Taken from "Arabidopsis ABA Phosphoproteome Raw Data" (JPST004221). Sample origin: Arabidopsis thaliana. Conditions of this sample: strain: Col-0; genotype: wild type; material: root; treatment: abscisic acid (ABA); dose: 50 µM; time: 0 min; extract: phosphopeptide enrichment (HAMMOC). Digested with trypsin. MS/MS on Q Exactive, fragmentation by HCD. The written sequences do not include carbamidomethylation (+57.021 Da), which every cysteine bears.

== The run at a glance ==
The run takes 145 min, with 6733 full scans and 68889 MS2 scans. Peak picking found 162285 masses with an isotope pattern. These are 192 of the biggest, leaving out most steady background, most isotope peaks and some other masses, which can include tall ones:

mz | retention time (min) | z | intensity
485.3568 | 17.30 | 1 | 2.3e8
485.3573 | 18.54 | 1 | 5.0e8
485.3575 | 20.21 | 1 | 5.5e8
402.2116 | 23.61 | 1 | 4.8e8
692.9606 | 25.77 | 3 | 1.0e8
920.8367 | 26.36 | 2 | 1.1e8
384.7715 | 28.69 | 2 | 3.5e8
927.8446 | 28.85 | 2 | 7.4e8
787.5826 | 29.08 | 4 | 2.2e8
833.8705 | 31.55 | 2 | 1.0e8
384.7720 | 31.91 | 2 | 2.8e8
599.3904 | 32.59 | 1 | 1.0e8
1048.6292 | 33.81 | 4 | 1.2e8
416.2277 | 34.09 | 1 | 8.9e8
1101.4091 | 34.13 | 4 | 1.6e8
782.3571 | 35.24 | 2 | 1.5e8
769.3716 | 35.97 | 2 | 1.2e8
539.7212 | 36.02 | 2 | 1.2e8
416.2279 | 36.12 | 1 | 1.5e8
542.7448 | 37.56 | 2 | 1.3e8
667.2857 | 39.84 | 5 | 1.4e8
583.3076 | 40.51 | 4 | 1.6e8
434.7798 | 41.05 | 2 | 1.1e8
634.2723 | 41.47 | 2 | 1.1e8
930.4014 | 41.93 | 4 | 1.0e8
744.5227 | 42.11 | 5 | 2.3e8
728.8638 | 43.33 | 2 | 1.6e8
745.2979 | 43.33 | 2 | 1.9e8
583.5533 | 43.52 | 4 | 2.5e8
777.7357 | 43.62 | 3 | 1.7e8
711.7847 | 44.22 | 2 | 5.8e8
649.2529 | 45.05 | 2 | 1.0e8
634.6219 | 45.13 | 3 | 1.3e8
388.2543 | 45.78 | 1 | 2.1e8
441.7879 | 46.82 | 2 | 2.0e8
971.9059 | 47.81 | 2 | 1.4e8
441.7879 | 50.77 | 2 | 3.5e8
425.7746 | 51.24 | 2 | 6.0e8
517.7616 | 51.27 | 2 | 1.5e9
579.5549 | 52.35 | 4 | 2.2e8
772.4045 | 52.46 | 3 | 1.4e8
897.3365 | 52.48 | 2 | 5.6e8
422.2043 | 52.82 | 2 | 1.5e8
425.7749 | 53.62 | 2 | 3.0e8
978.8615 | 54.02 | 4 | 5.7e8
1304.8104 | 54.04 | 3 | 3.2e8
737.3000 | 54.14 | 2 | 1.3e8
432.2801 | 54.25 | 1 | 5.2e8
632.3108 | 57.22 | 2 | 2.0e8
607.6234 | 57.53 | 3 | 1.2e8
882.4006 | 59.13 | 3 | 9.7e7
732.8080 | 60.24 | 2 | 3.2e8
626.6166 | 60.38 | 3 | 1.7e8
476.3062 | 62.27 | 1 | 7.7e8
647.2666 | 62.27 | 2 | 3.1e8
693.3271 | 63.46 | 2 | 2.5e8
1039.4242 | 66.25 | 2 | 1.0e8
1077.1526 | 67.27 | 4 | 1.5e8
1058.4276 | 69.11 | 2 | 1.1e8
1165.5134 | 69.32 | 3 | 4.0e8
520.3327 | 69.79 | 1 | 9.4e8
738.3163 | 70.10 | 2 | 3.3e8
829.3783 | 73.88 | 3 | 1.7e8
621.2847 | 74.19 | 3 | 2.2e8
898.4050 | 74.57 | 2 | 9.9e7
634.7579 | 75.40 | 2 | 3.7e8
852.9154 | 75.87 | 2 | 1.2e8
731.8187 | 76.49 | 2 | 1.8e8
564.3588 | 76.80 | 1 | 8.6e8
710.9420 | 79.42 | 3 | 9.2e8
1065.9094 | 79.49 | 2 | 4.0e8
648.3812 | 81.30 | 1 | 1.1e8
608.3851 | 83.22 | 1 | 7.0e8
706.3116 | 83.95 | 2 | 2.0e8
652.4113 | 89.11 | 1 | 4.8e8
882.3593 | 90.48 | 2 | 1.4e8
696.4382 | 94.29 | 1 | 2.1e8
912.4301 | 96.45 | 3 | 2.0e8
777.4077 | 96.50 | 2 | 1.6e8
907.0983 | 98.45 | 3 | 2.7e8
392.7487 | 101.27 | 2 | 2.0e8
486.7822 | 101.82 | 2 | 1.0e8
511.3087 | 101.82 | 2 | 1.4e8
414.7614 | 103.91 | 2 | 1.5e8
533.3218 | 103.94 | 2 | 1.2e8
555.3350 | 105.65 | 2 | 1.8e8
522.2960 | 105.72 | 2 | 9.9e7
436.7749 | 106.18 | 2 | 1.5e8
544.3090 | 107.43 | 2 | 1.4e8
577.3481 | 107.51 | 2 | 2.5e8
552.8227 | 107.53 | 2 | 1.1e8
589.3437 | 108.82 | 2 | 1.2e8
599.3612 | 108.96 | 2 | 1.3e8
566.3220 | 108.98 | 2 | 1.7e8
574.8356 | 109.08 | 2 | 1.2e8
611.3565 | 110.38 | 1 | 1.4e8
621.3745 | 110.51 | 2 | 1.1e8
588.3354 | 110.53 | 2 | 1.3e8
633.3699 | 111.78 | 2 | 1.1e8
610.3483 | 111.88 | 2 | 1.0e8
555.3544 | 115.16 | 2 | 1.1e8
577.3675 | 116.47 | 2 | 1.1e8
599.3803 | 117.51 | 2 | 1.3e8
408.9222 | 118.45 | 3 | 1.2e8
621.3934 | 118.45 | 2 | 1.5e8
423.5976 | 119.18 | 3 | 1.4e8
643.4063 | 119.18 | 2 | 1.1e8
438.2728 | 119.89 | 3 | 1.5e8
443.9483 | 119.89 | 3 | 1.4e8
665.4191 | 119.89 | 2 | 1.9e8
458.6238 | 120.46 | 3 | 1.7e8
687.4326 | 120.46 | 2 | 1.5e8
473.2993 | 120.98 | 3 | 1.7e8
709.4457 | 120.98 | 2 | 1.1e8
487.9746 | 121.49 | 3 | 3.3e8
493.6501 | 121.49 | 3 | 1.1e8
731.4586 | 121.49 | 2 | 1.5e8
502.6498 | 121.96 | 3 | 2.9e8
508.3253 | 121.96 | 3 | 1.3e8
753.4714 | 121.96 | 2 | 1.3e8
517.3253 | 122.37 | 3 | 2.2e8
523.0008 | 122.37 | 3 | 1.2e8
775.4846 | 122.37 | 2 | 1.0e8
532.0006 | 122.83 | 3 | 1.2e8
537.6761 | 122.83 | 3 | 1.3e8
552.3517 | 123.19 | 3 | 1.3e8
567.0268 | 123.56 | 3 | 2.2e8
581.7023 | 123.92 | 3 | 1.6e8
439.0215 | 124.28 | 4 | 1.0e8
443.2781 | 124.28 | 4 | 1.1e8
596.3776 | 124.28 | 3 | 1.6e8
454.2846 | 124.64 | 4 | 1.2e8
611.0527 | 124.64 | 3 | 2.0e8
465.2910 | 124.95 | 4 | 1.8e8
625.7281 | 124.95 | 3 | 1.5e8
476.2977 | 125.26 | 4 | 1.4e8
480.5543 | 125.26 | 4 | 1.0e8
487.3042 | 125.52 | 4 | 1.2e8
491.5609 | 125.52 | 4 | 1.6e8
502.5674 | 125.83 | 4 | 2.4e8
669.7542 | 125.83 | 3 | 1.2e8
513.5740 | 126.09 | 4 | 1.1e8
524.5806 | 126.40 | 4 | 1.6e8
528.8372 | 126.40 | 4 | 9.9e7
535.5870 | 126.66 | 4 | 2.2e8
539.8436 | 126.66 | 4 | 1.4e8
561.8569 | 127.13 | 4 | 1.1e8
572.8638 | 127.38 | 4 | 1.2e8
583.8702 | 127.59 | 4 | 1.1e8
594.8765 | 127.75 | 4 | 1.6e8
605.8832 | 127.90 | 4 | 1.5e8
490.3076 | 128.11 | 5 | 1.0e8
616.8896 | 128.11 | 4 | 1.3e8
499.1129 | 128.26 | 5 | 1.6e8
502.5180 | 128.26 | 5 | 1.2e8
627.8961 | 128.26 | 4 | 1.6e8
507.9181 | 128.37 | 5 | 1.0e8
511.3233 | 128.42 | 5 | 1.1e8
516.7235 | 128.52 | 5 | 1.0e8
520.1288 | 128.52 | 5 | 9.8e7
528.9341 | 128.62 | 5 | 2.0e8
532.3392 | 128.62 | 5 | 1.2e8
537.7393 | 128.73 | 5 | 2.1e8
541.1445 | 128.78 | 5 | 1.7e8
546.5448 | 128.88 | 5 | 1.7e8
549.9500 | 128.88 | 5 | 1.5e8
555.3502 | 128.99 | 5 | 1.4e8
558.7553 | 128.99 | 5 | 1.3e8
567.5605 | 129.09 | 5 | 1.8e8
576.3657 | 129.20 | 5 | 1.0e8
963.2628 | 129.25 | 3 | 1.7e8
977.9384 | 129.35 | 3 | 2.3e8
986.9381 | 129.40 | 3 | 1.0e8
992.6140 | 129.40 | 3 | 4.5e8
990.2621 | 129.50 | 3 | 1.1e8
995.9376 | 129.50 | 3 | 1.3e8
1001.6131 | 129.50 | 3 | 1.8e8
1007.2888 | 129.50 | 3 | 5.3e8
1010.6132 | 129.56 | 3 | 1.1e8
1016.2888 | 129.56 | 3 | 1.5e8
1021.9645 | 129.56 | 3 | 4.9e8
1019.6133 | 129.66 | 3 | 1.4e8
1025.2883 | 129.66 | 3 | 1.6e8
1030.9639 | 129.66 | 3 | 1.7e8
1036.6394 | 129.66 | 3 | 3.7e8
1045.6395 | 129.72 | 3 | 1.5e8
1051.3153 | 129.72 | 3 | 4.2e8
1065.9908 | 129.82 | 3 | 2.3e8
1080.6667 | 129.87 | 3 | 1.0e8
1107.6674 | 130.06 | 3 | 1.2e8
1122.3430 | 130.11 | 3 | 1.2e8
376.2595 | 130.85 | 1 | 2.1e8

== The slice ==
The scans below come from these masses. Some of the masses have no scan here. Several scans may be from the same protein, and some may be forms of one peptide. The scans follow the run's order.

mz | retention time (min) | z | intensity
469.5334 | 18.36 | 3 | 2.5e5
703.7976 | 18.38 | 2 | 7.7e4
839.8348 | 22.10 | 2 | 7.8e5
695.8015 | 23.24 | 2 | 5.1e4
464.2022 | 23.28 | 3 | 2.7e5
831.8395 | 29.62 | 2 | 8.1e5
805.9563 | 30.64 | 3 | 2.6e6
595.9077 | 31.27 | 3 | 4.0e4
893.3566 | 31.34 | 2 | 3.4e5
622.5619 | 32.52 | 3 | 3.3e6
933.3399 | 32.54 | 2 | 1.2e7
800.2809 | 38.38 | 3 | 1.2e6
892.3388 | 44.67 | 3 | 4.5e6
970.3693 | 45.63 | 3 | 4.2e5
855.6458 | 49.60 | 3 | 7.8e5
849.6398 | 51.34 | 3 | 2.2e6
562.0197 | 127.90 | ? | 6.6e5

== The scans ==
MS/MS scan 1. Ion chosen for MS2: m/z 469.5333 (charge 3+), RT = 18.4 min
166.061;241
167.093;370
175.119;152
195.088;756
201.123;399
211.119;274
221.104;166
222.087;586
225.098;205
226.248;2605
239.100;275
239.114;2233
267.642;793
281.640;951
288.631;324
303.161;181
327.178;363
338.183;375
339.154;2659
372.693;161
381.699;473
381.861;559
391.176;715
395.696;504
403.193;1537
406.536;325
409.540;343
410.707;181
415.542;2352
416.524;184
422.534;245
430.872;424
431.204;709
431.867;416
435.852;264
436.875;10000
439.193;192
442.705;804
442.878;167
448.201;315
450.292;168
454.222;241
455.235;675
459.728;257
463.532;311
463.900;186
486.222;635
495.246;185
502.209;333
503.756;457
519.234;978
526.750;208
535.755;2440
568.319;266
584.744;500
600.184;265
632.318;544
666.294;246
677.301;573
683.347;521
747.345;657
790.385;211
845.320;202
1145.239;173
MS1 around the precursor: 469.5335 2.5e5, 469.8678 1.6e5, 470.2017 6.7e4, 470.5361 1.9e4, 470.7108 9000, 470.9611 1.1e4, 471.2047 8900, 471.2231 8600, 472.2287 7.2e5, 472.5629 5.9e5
ID: THVSHDIQM[+15.9949]S[+79.9663]R - 0.99
What each peak is: y1 +R (175.119); y6 (845.320); y9²⁺ +VSH (584.744); y10³⁺ +H (435.852); b2 +TH (239.114); b3 +V (338.183); b5²⁺ +SH (281.640); b6 +D (677.301); b6²⁺ (339.154); b7 +I (790.385); b7²⁺ (395.696); b8²⁺ +Q (459.728); y3-H3PO4 (391.176); y4-H3PO4 (519.234); y4-NH3 (600.184); y5-H3PO4 (632.318); y5-CH4SO (666.294); y6-H3PO4 (747.345); y7-H3PO4²⁺ (442.705); y8-H3PO4²⁺ (486.222); y9-H3PO4²⁺ (535.755); b2-H2O (221.104); a2 (211.119); parent-H3PO4³⁺ (436.875); parent-CH4SO³⁺ (448.201); parent-H2O³⁺ (463.532); int(SH) (225.098); int(VSHD) (439.193)

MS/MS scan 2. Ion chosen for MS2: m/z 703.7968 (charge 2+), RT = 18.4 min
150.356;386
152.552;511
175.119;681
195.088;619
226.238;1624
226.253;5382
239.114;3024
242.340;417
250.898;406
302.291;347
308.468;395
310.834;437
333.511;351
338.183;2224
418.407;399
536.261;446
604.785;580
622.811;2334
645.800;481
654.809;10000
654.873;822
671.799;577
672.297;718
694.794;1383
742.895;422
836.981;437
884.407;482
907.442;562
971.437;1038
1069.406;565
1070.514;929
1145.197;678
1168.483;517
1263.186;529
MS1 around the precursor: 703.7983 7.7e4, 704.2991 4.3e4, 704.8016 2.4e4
Same neutral mass as scan 1, in a different charge state and at about the same time. Recurring here: scan 1's b2, b3 and y1.
ID: THVSHDIQM[+15.9949]S[+79.9663]R - 0.85; another sequence or form - 0.15
What each peak is: y1 +R (175.119); y8 (1069.406); y9 +V (1168.483); b2 +TH (239.114); b3 +V (338.183); y7-H3PO4 (884.407); y8-H3PO4 (971.437); y9-H3PO4 (1070.514); parent-H3PO4²⁺ (654.809); parent-CH4SO²⁺ (671.799); parent-H2O²⁺ (694.794); parent-CH4SO²⁺ M+1 (672.297)

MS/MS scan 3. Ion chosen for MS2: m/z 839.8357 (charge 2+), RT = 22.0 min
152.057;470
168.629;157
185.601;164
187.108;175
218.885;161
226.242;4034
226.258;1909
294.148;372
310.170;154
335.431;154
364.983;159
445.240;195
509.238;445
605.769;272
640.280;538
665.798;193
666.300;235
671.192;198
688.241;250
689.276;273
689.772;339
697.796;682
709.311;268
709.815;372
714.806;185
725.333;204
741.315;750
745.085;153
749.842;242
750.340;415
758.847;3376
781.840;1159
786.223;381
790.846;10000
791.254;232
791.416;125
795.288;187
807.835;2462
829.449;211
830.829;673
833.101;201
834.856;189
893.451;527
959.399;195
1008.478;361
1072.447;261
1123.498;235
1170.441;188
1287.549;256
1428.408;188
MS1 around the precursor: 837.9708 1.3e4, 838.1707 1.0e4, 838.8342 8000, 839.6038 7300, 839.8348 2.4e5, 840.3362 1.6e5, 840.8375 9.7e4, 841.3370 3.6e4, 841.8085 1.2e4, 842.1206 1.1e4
ID: VSDS[+79.9663]SDDLRDSQM[+15.9949]K - 0.90; VSDSS[+79.9663]DDLRDSQM[+15.9949]K - 0.05
Localization is not certain.
What each peak is (first sequence): y2 +M[+15.9949]K (294.148); y4 +SQ (509.238); y7 +LRD (893.451); y8 +D (1008.478); y9 +D (1123.498); y10²⁺ +S (605.769); y11²⁺ +S[+79.9663] (689.276); b2 +VS (187.108); b6 (671.192); b7 +D (786.223); b10 +LRD (1170.441); y4-CH4SO (445.240); y7-CH4SO (829.449); y11-H3PO4²⁺ (640.280); y12-H3PO4²⁺ (697.796); y13-H3PO4²⁺ (741.315); b7-H3PO4 (688.241); b10-H3PO4 (1072.447); b12-H3PO4 (1287.549); parent-H3PO4²⁺ (790.846); parent-CH4SO²⁺ (807.835); parent-H2O²⁺ (830.829); y11²⁺ M+1 (689.772)

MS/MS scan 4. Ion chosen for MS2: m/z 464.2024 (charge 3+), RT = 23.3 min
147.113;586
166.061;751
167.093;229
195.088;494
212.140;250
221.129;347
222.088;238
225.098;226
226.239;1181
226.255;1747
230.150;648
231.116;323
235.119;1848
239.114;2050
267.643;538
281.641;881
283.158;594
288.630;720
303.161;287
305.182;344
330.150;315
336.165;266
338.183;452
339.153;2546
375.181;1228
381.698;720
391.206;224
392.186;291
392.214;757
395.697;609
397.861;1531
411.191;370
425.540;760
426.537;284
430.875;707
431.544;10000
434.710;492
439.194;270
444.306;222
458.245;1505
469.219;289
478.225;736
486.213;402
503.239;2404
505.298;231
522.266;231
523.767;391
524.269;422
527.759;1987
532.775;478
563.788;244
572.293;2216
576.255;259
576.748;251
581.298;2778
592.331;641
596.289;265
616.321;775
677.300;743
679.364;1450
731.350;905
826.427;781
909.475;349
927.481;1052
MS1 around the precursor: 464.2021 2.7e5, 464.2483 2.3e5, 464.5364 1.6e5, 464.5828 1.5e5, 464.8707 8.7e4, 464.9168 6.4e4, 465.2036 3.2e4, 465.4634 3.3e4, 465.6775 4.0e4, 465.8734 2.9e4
Compared with scan 1, the neutral mass is about 15.99 Da lighter. Shared peaks include scan 1's b2, b3, b5²⁺, b6, b6²⁺ and b7²⁺. Shifted by that mass, divided by the ion's charge: scan 1's y9²⁺ to 576.748.
ID: THVSHDIQMS[+79.9663]R - 0.99
What each peak is: y9²⁺ (576.748); b2 +TH (239.114); b3 +V (338.183); b5²⁺ +SH (281.641); b6 +D (677.300); b6²⁺ (339.153); b7²⁺ +I (395.697); y3-H3PO4 (375.181); y4-H3PO4 (503.239); y5-H3PO4 (616.321); y6-H3PO4 (731.350); y7-H3PO4²⁺ (434.710); y8-H3PO4²⁺ (478.225); y9-H3PO4²⁺ (527.759); y10-H3PO4²⁺ (596.289); b6-H2O²⁺ (330.150); parent-H3PO4³⁺ (431.544); int(SH) (225.098); int(VSHD) (439.194)
Further peaks fit a co-eluting peptide: TKPHTFSSISGTK/3 at m/z 464.25, with y1 (147.113); b2 (230.150); y3 (305.182); y4 (392.214); y5 (505.298); y6 (592.331); y7 (679.364); y8 (826.427); y9 (927.481)

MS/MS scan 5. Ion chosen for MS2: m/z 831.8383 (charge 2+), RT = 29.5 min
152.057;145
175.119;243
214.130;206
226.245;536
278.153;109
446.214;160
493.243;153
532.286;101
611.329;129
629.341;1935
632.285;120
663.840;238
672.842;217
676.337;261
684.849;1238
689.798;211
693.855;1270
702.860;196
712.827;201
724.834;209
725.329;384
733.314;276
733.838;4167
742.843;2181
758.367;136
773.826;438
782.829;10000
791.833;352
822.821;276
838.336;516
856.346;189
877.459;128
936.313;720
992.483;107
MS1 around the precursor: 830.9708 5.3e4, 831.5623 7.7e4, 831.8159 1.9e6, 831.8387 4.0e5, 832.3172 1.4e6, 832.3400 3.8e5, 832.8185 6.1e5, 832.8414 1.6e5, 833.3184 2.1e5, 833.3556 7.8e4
ID: VSDS[+79.9663]SDDLRDSQMK - 0.50; VSDSS[+79.9663]DDLRDSQMK - 0.40
Localization is not certain.
What each peak is (first sequence): y2 +MK (278.153); y4 +SQ (493.243); y7 +LRD (877.459); y8 +D (992.483); y11-H3PO4²⁺ (632.285); y12-H3PO4²⁺ (689.798); y13-H3PO4²⁺ (733.314); parent-H2O²⁺ (822.821)

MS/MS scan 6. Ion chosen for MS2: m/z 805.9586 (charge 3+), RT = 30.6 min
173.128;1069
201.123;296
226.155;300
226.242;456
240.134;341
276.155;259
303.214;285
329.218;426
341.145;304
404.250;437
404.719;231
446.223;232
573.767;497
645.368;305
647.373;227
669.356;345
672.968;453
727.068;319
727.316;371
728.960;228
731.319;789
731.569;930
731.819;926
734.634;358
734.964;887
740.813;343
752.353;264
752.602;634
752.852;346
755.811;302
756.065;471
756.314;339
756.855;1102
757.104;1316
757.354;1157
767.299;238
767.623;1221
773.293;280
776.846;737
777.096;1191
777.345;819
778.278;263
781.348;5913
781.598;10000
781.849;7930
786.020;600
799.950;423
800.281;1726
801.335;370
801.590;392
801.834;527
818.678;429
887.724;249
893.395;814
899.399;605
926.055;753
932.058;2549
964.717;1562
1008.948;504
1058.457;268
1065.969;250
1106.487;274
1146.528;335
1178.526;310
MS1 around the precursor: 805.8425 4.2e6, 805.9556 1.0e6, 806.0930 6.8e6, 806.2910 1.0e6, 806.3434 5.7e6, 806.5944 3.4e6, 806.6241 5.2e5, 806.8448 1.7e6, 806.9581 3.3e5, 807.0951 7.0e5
ID: QKDDDS[+79.9663]S[+79.9663]PDDDDDYNIDRK - 0.60; another sequence or form - 0.40
What each peak is: y2 +RK (303.214); y5 +NID (645.368); y6²⁺ +Y (404.719); y12²⁺ (740.813); y12-H2O²⁺ (731.819); b2-NH3 (240.134); parent-H3PO4³⁺ (773.293); parent-H2O³⁺ (799.950); parent-NH3³⁺ (800.281)

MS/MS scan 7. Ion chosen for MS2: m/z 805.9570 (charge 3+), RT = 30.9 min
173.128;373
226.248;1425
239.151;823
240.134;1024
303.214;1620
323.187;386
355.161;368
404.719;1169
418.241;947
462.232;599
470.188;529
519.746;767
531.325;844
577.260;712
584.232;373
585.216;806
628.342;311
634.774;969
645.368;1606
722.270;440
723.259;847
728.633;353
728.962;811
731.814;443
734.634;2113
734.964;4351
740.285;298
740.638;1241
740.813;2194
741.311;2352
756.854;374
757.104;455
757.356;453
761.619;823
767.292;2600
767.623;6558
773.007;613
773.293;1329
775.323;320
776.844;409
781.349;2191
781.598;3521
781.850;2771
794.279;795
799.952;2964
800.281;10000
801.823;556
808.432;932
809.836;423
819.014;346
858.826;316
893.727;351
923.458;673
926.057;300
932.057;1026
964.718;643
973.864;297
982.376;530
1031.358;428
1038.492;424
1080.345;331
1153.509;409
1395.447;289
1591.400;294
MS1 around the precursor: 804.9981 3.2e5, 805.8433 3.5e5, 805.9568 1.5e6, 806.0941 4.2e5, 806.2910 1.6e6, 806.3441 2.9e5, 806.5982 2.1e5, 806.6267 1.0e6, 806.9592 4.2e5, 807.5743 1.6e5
ID: QKDDDS[+79.9663]S[+79.9663]PDDDDDYNIDRK - 0.99
What each peak is: y2 +RK (303.214); y3 +D (418.241); y4 +I (531.325); y5 +N (645.368); y5²⁺ (323.187); y6 +Y (808.432); y6²⁺ (404.719); y7 +D (923.458); y7²⁺ (462.232); y8 +D (1038.492); y8²⁺ (519.746); y9 +D (1153.509); y9²⁺ (577.260); y10²⁺ +D (634.774); y12²⁺ +PD (740.813); y17²⁺ (1080.345); y5-NH3 (628.342); y12-H2O²⁺ (731.814); y13-H3PO4²⁺ (775.323); y14-H3PO4²⁺ (858.826); y17-H3PO4²⁺ (1031.358); b2-H2O (239.151); b2-NH3 (240.134); b3-NH3 (355.161); b4-NH3 (470.188); b5-H2O (584.232); b5-NH3 (585.216); b13-NH3 (1591.400); parent-H3PO4³⁺ (773.293); parent-H2O³⁺ (799.952); parent-NH3³⁺ (800.281); y12²⁺ M+1 (741.311)

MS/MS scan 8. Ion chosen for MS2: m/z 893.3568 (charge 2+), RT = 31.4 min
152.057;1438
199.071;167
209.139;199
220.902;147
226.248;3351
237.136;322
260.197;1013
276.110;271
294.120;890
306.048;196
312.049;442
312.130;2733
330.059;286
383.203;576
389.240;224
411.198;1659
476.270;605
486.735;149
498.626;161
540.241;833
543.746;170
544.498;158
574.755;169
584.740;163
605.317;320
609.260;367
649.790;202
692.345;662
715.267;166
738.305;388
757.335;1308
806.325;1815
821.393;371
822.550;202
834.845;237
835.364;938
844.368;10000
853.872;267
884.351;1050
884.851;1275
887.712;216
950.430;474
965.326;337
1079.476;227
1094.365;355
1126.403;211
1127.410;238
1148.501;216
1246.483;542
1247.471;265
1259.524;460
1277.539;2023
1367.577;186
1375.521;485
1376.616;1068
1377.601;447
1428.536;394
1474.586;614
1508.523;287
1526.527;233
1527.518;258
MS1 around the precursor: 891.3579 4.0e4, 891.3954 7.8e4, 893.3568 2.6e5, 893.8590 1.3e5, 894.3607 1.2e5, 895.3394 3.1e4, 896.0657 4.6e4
ID: SSHVES[+79.9663]EEESESELK - 0.99
What each peak is: y2 +LK (260.197); y3 +E (389.240); y4 +S (476.270); y5 +E (605.317); y6 +S (692.345); y7 +E (821.393); y8 +E (950.430); y9 +E (1079.476); y10 +S[+79.9663] (1246.483); y11 +E (1375.521); y12 +V (1474.586); y13²⁺ +H (806.325); b3 +SSH (312.130); b4 +V (411.198); b5 +E (540.241); b8 +S[+79.9663]EE (965.326); b9 +E (1094.365); b13 (1526.527); y10-H3PO4 (1148.501); y10-H3PO4²⁺ (574.755); y11-H3PO4 (1277.539); y12-H3PO4 (1376.616); y13-H3PO4²⁺ (757.335); b3-H2O (294.120); b6-H3PO4 (609.260); b7-H3PO4 (738.305); b13-H3PO4 (1428.536); b13-H2O (1508.523); a4 (383.203); parent-H3PO4²⁺ (844.368); parent-H2O²⁺ (884.351); parent-NH3²⁺ (884.851); int(HV-CO) (209.139); int(HV) (237.136); b13 M+1 (1527.518)

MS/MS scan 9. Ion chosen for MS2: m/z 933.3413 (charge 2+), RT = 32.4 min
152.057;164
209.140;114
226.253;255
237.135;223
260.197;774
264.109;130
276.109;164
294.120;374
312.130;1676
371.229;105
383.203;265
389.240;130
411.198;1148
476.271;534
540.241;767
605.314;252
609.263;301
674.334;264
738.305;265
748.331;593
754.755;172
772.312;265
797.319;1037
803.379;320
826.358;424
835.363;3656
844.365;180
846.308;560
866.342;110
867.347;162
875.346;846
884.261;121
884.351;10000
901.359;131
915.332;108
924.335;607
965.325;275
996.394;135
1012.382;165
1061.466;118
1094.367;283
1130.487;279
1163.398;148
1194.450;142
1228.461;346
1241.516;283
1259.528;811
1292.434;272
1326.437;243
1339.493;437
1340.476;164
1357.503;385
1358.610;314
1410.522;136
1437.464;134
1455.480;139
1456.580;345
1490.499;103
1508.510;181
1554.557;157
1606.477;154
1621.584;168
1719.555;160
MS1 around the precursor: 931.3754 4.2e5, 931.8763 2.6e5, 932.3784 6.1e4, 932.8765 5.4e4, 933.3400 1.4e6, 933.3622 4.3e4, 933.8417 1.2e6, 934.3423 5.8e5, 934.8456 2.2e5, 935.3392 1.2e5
Against scan 8, the neutral mass is about 79.97 Da heavier. Shared peaks include that scan's b4, b5, b8, b9, y2, y3, y4 and y5. Moved by the same mass: scan 8's b13 to 1606.477, y6 to 772.312, y7 to 901.359, y10 to 1326.437, y11 to 1455.480.
ID: SSHVES[+79.9663]EEES[+79.9663]ESELK - 0.99
What each peak is: y2 +LK (260.197); y3 +E (389.240); y4 +S (476.271); y5 +E (605.314); y6 +S[+79.9663] (772.312); y7 +E (901.359); y10 +S[+79.9663]EE (1326.437); y11 +E (1455.480); y12 +V (1554.557); y13²⁺ +H (846.308); b3 +SSH (312.130); b4 +V (411.198); b5 +E (540.241); b8 +S[+79.9663]EE (965.325); b9 +E (1094.367); b13 (1606.477); b14 +L (1719.555); y3-H2O (371.229); y6-H3PO4 (674.334); y7-H3PO4 (803.379); y8-H2O (1012.382); y9-H3PO4 (1061.466); y10-H3PO4 (1228.461); y11-H3PO4 (1357.503); y11-H2O (1437.464); y12-H3PO4 (1456.580); y13-H3PO4²⁺ (797.319); b3-H2O (294.120); b6-H3PO4 (609.263); b7-H3PO4 (738.305); b8-H3PO4 (867.347); b9-H3PO4 (996.394); b10-H3PO4 (1163.398); b11-H3PO4 (1292.434); b13-H3PO4 (1508.510); b13-H3PO4²⁺ (754.755); b14-H3PO4 (1621.584); a4 (383.203); parent-H3PO4²⁺ (884.351); parent-H2O²⁺ (924.335); int(HV-CO) (209.140); int(HV) (237.135)

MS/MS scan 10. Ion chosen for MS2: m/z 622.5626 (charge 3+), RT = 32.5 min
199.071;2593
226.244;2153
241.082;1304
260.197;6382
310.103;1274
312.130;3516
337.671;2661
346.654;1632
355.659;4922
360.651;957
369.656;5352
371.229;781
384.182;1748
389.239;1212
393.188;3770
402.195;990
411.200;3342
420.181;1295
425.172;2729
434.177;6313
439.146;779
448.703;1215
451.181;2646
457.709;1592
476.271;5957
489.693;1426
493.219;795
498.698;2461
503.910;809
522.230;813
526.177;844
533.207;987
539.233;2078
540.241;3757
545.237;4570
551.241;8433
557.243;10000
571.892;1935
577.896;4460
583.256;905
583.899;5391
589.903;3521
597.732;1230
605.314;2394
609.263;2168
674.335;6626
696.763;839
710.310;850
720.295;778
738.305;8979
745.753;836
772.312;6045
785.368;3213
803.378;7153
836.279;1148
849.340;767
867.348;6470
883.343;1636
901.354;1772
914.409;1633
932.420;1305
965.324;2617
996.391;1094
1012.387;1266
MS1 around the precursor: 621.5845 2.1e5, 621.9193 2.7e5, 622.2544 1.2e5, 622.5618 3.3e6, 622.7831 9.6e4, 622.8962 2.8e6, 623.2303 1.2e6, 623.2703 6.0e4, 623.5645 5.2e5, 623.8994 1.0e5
Same neutral mass as scan 9, at another charge and at about the same time. Shared peaks include scan 9's b5, b8, y2, y3, y4, y5, y6 and y7.
ID: SSHVES[+79.9663]EEES[+79.9663]ESELK - 0.95
What each peak is: y2 +LK (260.197); y3 +E (389.239); y4 +S (476.271); y5 +E (605.314); y6 +S[+79.9663] (772.312); y7 +E (901.354); y7²⁺ (451.181); b3 +SSH (312.130); b4 +V (411.200); b5 +E (540.241); b7 +S[+79.9663]E (836.279); b8 +E (965.324); y3-H2O (371.229); y6-H3PO4 (674.335); y6-H3PO4²⁺ (337.671); y7-H3PO4 (803.378); y7-H2O (883.343); y7-H3PO4²⁺ (402.195); y8-H3PO4 (932.420); y8-H2O (1012.387); b4-H2O (393.188); b5-H2O (522.230); b6-H3PO4 (609.263); b7-H3PO4 (738.305); b7-H3PO4²⁺ (369.656); b8-H3PO4 (867.348); b8-H3PO4²⁺ (434.177); b9-H3PO4 (996.391); b9-H3PO4²⁺ (498.698); parent-H3PO4³⁺ (589.903)

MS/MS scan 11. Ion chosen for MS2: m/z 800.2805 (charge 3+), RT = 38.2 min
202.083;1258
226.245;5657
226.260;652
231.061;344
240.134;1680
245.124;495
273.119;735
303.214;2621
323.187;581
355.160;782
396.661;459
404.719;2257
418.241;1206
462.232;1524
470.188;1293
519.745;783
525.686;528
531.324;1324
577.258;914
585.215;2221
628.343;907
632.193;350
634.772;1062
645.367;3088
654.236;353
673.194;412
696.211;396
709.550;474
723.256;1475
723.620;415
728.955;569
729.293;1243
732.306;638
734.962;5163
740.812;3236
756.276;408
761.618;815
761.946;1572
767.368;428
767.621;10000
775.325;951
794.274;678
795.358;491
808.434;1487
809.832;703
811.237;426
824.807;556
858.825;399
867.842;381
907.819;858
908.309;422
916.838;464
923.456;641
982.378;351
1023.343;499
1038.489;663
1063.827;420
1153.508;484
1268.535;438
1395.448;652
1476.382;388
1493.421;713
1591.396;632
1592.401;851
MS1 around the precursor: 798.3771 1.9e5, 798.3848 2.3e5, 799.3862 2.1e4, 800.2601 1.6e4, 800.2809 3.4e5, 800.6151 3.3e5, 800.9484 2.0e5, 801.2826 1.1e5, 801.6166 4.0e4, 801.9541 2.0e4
Against scan 7, this peptide measures about 17.03 Da lighter. Shared peaks include that scan's y7, y7²⁺, y8, y8²⁺, y9, y9²⁺, y10²⁺ and y12²⁺.
ID: [-17.0265]-QKDDDS[+79.9663]S[+79.9663]PDDDDDYNIDRK - 0.99
What each peak is: y2 +RK (303.214); y3 +D (418.241); y4 +I (531.324); y5 +N (645.367); y5²⁺ (323.187); y6 +Y (808.434); y6²⁺ (404.719); y7 +D (923.456); y7²⁺ (462.232); y8 +D (1038.489); y8²⁺ (519.745); y9 +D (1153.508); y9²⁺ (577.258); y10 +D (1268.535); y10²⁺ (634.772); y12²⁺ +PD (740.812); y14²⁺ +S[+79.9663]S[+79.9663] (907.819); b2 +[-17.0265]-QK (240.134); b3 +D (355.160); b4 +D (470.188); b5 +D (585.215); b12 (1476.382); b13 +D (1591.396); y5-NH3 (628.343); y12-NH3²⁺ (732.306); y13-H3PO4²⁺ (775.325); y14-H3PO4²⁺ (858.825); b6-H3PO4 (654.236); b11-H3PO4²⁺ (632.193); b13-H3PO4 (1493.421); parent-H3PO4³⁺ (767.621); parent-H2O³⁺ (794.274); int(DD) (231.061); int(PDDDDD) (673.194); b13 M+1 (1592.401)

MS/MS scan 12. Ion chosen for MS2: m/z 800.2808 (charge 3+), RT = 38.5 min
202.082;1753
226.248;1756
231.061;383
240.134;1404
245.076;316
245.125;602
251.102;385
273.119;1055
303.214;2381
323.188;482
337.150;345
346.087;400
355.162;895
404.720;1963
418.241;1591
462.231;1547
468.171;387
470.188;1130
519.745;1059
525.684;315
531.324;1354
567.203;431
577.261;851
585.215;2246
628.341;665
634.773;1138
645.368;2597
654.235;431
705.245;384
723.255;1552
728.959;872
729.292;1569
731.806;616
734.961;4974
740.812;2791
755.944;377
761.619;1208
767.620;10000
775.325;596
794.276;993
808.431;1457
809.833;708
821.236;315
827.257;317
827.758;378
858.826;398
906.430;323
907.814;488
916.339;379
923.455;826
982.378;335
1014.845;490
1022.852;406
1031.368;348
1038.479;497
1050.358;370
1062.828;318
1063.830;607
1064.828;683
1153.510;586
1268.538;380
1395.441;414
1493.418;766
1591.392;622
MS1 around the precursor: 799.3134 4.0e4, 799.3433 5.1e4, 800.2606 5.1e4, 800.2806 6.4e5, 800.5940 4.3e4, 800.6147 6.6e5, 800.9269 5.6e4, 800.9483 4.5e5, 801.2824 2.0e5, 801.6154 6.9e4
Same precursor as scan 11 and at about the same time. The peaks in common include scan 11's y8, y8²⁺, y9, y9²⁺, y10, y10²⁺, y12²⁺ and y14²⁺.
ID: [-17.0265]-QKDDDS[+79.9663]S[+79.9663]PDDDDDYNIDRK - 0.99
What each peak is: y2 +RK (303.214); y3 +D (418.241); y4 +I (531.324); y5 +N (645.368); y5²⁺ (323.188); y6 +Y (808.431); y6²⁺ (404.720); y7 +D (923.455); y7²⁺ (462.231); y8 +D (1038.479); y8²⁺ (519.745); y9 +D (1153.510); y9²⁺ (577.261); y10 +D (1268.538); y10²⁺ (634.773); y12²⁺ +PD (740.812); y14²⁺ +S[+79.9663]S[+79.9663] (907.814); b2 +[-17.0265]-QK (240.134); b3 +D (355.162); b4 +D (470.188); b5 +D (585.215); b13 (1591.392); y5-NH3 (628.341); y7-NH3 (906.430); y12-H2O²⁺ (731.806); y13-H3PO4²⁺ (775.325); y14-H3PO4²⁺ (858.826); y15-H3PO4²⁺ (916.339); y17-H3PO4²⁺ (1031.368); b3-H2O (337.150); b5-H2O (567.203); b6-H3PO4 (654.235); b7-H3PO4 (821.236); b13-H3PO4 (1493.418); parent-H3PO4³⁺ (767.620); parent-H2O³⁺ (794.276); int(DD) (231.061); int(DDD) (346.087)

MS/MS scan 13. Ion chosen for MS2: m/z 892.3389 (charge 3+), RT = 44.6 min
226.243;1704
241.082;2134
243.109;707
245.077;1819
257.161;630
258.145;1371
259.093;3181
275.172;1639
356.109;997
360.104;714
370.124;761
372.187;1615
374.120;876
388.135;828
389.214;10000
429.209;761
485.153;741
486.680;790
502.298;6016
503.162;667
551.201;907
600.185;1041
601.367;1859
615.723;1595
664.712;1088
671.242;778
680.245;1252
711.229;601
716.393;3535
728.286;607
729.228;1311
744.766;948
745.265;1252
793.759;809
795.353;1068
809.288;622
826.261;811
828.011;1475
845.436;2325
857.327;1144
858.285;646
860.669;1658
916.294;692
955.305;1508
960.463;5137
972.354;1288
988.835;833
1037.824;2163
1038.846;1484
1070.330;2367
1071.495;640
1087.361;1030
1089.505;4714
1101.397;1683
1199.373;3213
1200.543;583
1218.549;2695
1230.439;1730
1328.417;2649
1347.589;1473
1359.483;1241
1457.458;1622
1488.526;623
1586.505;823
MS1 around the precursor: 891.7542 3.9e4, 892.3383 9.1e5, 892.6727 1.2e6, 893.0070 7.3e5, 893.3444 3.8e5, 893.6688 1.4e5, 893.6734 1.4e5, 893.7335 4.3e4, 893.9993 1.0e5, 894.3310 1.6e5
ID: KNDAS[+79.9663]DDEDEEEEEDEDVINQK - 0.99
What each peak is: y2 +QK (275.172); y3 +N (389.214); y4 +I (502.298); y5 +V (601.367); y6 +D (716.393); y7 +E (845.436); y8 +D (960.463); y9 +E (1089.505); y10 +E (1218.549); y11 +E (1347.589); b4 (429.209); b6 +S[+79.9663]D (711.229); b7 +D (826.261); b8 +E (955.305); b9 +D (1070.330); b10 +E (1199.373); b10²⁺ (600.185); b11 +E (1328.417); b11²⁺ (664.712); b12 +E (1457.458); b12²⁺ (729.228); b13 +E (1586.505); b13²⁺ (793.759); b17²⁺ (1037.824); b18²⁺ +V (1087.361); y2-H2O (257.161); y2-NH3 (258.145); y3-NH3 (372.187); y9-H2O (1071.495); y10-H2O (1200.543); b7-H3PO4 (728.286); b8-H3PO4 (857.327); b9-H3PO4 (972.354); b9-H3PO4²⁺ (486.680); b10-H3PO4 (1101.397); b10-H3PO4²⁺ (551.201); b11-H3PO4 (1230.439); b11-H3PO4²⁺ (615.723); b12-H3PO4 (1359.483); b12-H3PO4²⁺ (680.245); b13-H3PO4 (1488.526); b13-H3PO4²⁺ (744.766); b14-H3PO4²⁺ (809.288); b17-H3PO4²⁺ (988.835); int(EE-H2O) (241.082); int(NQ) (243.109); int(DE) (245.077); int(EE) (259.093); int(EDE-H2O) (356.109); int(DDE) (360.104); int(EEE-H2O) (370.124); int(EDE) (374.120); int(EEE) (388.135); int(EDEE) (503.162); b13-H3PO4²⁺ M+1 (745.265)

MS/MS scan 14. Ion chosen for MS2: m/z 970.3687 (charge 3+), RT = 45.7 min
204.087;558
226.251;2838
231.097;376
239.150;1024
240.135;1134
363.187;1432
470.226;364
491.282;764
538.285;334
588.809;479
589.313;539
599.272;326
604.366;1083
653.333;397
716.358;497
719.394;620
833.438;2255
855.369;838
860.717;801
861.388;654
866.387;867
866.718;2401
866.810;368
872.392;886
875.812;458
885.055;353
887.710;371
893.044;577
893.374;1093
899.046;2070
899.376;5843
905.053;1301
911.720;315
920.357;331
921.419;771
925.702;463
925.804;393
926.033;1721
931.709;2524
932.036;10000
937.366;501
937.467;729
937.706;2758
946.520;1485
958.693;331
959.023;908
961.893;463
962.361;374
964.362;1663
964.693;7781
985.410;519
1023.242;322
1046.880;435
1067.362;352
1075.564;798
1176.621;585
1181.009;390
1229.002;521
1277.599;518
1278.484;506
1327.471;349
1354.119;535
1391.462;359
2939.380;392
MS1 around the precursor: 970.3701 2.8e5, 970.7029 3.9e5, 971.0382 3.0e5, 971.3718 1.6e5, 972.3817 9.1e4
ID: QKTEEES[+79.9663]GDES[+79.9663]GS[+79.9663]ETEINDLKSEK - 0.85; another sequence or form - 0.15
What each peak is: y3 +SEK (363.187); y4 +K (491.282); y5 +L (604.366); y6 +D (719.394); y7 +N (833.438); y8 +I (946.520); y9 +E (1075.564); y9²⁺ (538.285); y10 +T (1176.621); y10²⁺ (588.809); y11²⁺ +E (653.333); y13-H3PO4²⁺ (716.358); y16-NH3²⁺ (962.361); b2-H2O (239.150); b2-NH3 (240.135); b4-NH3 (470.226); b5-NH3 (599.272); b9-NH3 (1067.362); parent-H3PO4³⁺ (937.706); parent-H2O³⁺ (964.362); parent-NH3³⁺ (964.693); y10²⁺ M+1 (589.313)

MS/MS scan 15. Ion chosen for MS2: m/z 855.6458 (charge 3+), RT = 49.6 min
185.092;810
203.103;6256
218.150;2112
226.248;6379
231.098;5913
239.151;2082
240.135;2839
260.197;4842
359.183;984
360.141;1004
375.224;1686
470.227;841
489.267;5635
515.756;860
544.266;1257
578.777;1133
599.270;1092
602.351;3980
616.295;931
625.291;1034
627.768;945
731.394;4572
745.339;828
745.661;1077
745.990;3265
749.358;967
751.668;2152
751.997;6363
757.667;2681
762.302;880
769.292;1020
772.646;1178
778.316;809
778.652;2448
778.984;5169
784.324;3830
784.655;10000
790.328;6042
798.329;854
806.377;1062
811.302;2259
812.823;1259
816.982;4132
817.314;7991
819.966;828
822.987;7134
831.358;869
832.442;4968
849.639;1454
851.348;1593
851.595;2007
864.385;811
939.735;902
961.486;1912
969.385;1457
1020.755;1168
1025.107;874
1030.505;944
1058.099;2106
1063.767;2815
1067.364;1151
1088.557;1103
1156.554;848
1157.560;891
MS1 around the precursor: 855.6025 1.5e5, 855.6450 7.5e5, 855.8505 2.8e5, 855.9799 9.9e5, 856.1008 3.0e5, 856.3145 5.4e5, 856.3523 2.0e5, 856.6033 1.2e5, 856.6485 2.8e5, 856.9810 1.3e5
Relative to scan 14, this peptide measures about 344.17 Da lighter. Moved by the same mass: that scan's y5 to 260.197 (y2 here), y6 to 375.224 (y3 here), y7 to 489.267 (y4 here), y8 to 602.351 (y5 here), y9 to 731.394 (y6 here).
ID: QKTEEES[+79.9663]GDES[+79.9663]GS[+79.9663]ETEINDLK - 0.95
What each peak is: y2 +LK (260.197); y3 +D (375.224); y4 +N (489.267); y5 +I (602.351); y6 +E (731.394); y7 +T (832.442); y8 +E (961.486); b5 (616.295); b6 +E (745.339); y9-H3PO4 (1030.505); y9-H3PO4²⁺ (515.756); y10-H3PO4²⁺ (544.266); y11-H3PO4²⁺ (627.768); y14-H3PO4²⁺ (778.316); b2-H2O (239.151); b2-NH3 (240.135); b4-NH3 (470.227); b5-NH3 (599.270); b9-NH3 (1067.364); parent-H3PO4³⁺ (822.987); parent-H2O³⁺ (849.639); int(TEE) (360.141)

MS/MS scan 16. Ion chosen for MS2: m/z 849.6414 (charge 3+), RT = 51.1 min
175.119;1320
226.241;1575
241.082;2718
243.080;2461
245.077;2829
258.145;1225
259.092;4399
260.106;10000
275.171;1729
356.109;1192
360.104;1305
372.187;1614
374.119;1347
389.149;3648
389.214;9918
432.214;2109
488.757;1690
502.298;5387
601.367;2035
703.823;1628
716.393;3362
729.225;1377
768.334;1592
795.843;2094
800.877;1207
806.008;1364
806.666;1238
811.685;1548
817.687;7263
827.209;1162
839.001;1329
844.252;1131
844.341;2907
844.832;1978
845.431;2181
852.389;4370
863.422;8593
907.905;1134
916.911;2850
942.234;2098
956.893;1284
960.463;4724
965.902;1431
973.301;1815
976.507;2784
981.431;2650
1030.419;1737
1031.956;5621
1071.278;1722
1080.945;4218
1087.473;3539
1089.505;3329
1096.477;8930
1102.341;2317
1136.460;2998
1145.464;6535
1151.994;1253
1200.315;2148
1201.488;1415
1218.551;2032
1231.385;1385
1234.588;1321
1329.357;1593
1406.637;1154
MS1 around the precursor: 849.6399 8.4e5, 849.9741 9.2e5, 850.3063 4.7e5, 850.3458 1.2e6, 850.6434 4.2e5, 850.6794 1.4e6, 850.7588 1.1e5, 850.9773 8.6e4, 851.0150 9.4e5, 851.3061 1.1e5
Compared with scan 13, this peptide measures about 128.09 Da lighter. Shared peaks include scan 13's y3, y4, y5, y6, y7, y8, y9 and y10. Shifted by that mass: scan 13's b8 to 827.209 (b7 here), b9 to 942.234 (b8 here), b10 to 1071.278 (b9 here), b11 to 1200.315 (b10 here), b12 to 1329.357 (b11 here).
ID: NDAS[+79.9663]DDEDEEEEEDEDVINQK - 0.99
What each peak is: y2 +QK (275.171); y3 +N (389.214); y4 +I (502.298); y5 +V (601.367); y6 +D (716.393); y7 +E (845.431); y8 +D (960.463); y9 +E (1089.505); y10 +E (1218.551); b7 (827.209); b8 +D (942.234); b9 +E (1071.278); b10 +E (1200.315); b11 +E (1329.357); y2-NH3 (258.145); y3-NH3 (372.187); b7-H3PO4 (729.225); b8-H3PO4 (844.252); b9-H3PO4 (973.301); b10-H3PO4 (1102.341); b11-H3PO4 (1231.385); int(EDE-H2O) (356.109); int(DDE) (360.104); int(EDE) (374.119)

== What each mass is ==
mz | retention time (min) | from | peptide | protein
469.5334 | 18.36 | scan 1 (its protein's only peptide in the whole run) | THVSHDIQM[+15.9949]S[+79.9663]R | RLP4 (rests on one peptide)
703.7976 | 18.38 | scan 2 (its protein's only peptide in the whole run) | THVSHDIQM[+15.9949]S[+79.9663]R | RLP4 (rests on one peptide)
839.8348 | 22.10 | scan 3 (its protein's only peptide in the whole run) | VSDS[+79.9663]SDDLRDSQM[+15.9949]K (site uncertain) | QUA2 (rests on one peptide)
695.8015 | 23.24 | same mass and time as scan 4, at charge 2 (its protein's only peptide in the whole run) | THVSHDIQMS[+79.9663]R | RLP4 (rests on one peptide)
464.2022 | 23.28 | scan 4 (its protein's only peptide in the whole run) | THVSHDIQMS[+79.9663]R | RLP4 (rests on one peptide)
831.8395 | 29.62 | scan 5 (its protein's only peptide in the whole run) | VSDS[+79.9663]SDDLRDSQMK (site uncertain) | QUA2 (rests on one peptide)
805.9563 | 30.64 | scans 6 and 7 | QKDDDS[+79.9663]S[+79.9663]PDDDDDYNIDRK | Pre-rRNA-processing ESF1-like protein (Q9MAC6)
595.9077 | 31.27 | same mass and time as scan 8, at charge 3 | SSHVES[+79.9663]EEESESELK | Pre-rRNA-processing ESF1-like protein (Q9MAC6)
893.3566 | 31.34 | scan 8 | SSHVES[+79.9663]EEESESELK | Pre-rRNA-processing ESF1-like protein (Q9MAC6)
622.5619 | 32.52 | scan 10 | SSHVES[+79.9663]EEES[+79.9663]ESELK | Pre-rRNA-processing ESF1-like protein (Q9MAC6)
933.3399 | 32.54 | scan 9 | SSHVES[+79.9663]EEES[+79.9663]ESELK | Pre-rRNA-processing ESF1-like protein (Q9MAC6)
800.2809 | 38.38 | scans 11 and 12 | [-17.0265]-QKDDDS[+79.9663]S[+79.9663]PDDDDDYNIDRK | Pre-rRNA-processing ESF1-like protein (Q9MAC6)
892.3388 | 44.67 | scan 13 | KNDAS[+79.9663]DDEDEEEEEDEDVINQK | Pre-rRNA-processing ESF1-like protein (Q9MAC6)
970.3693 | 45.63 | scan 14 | QKTEEES[+79.9663]GDES[+79.9663]GS[+79.9663]ETEINDLKSEK | Pre-rRNA-processing ESF1-like protein (Q9MAC6)
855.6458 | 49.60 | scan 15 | QKTEEES[+79.9663]GDES[+79.9663]GS[+79.9663]ETEINDLK | Pre-rRNA-processing ESF1-like protein (Q9MAC6)
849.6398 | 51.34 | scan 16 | NDAS[+79.9663]DDEDEEEEEDEDVINQK | Pre-rRNA-processing ESF1-like protein (Q9MAC6)
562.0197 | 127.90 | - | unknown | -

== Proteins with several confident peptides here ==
- Scans 7, 8, 9, 10, 11, 12, 13, 14, 15 and 16: 6 peptides of Pre-rRNA-processing ESF1-like protein (At3g01160, Q9MAC6). These scans cover residues 105-143, 261-282 and 498-516 of its 713 residues. Scan 6 may belong here too.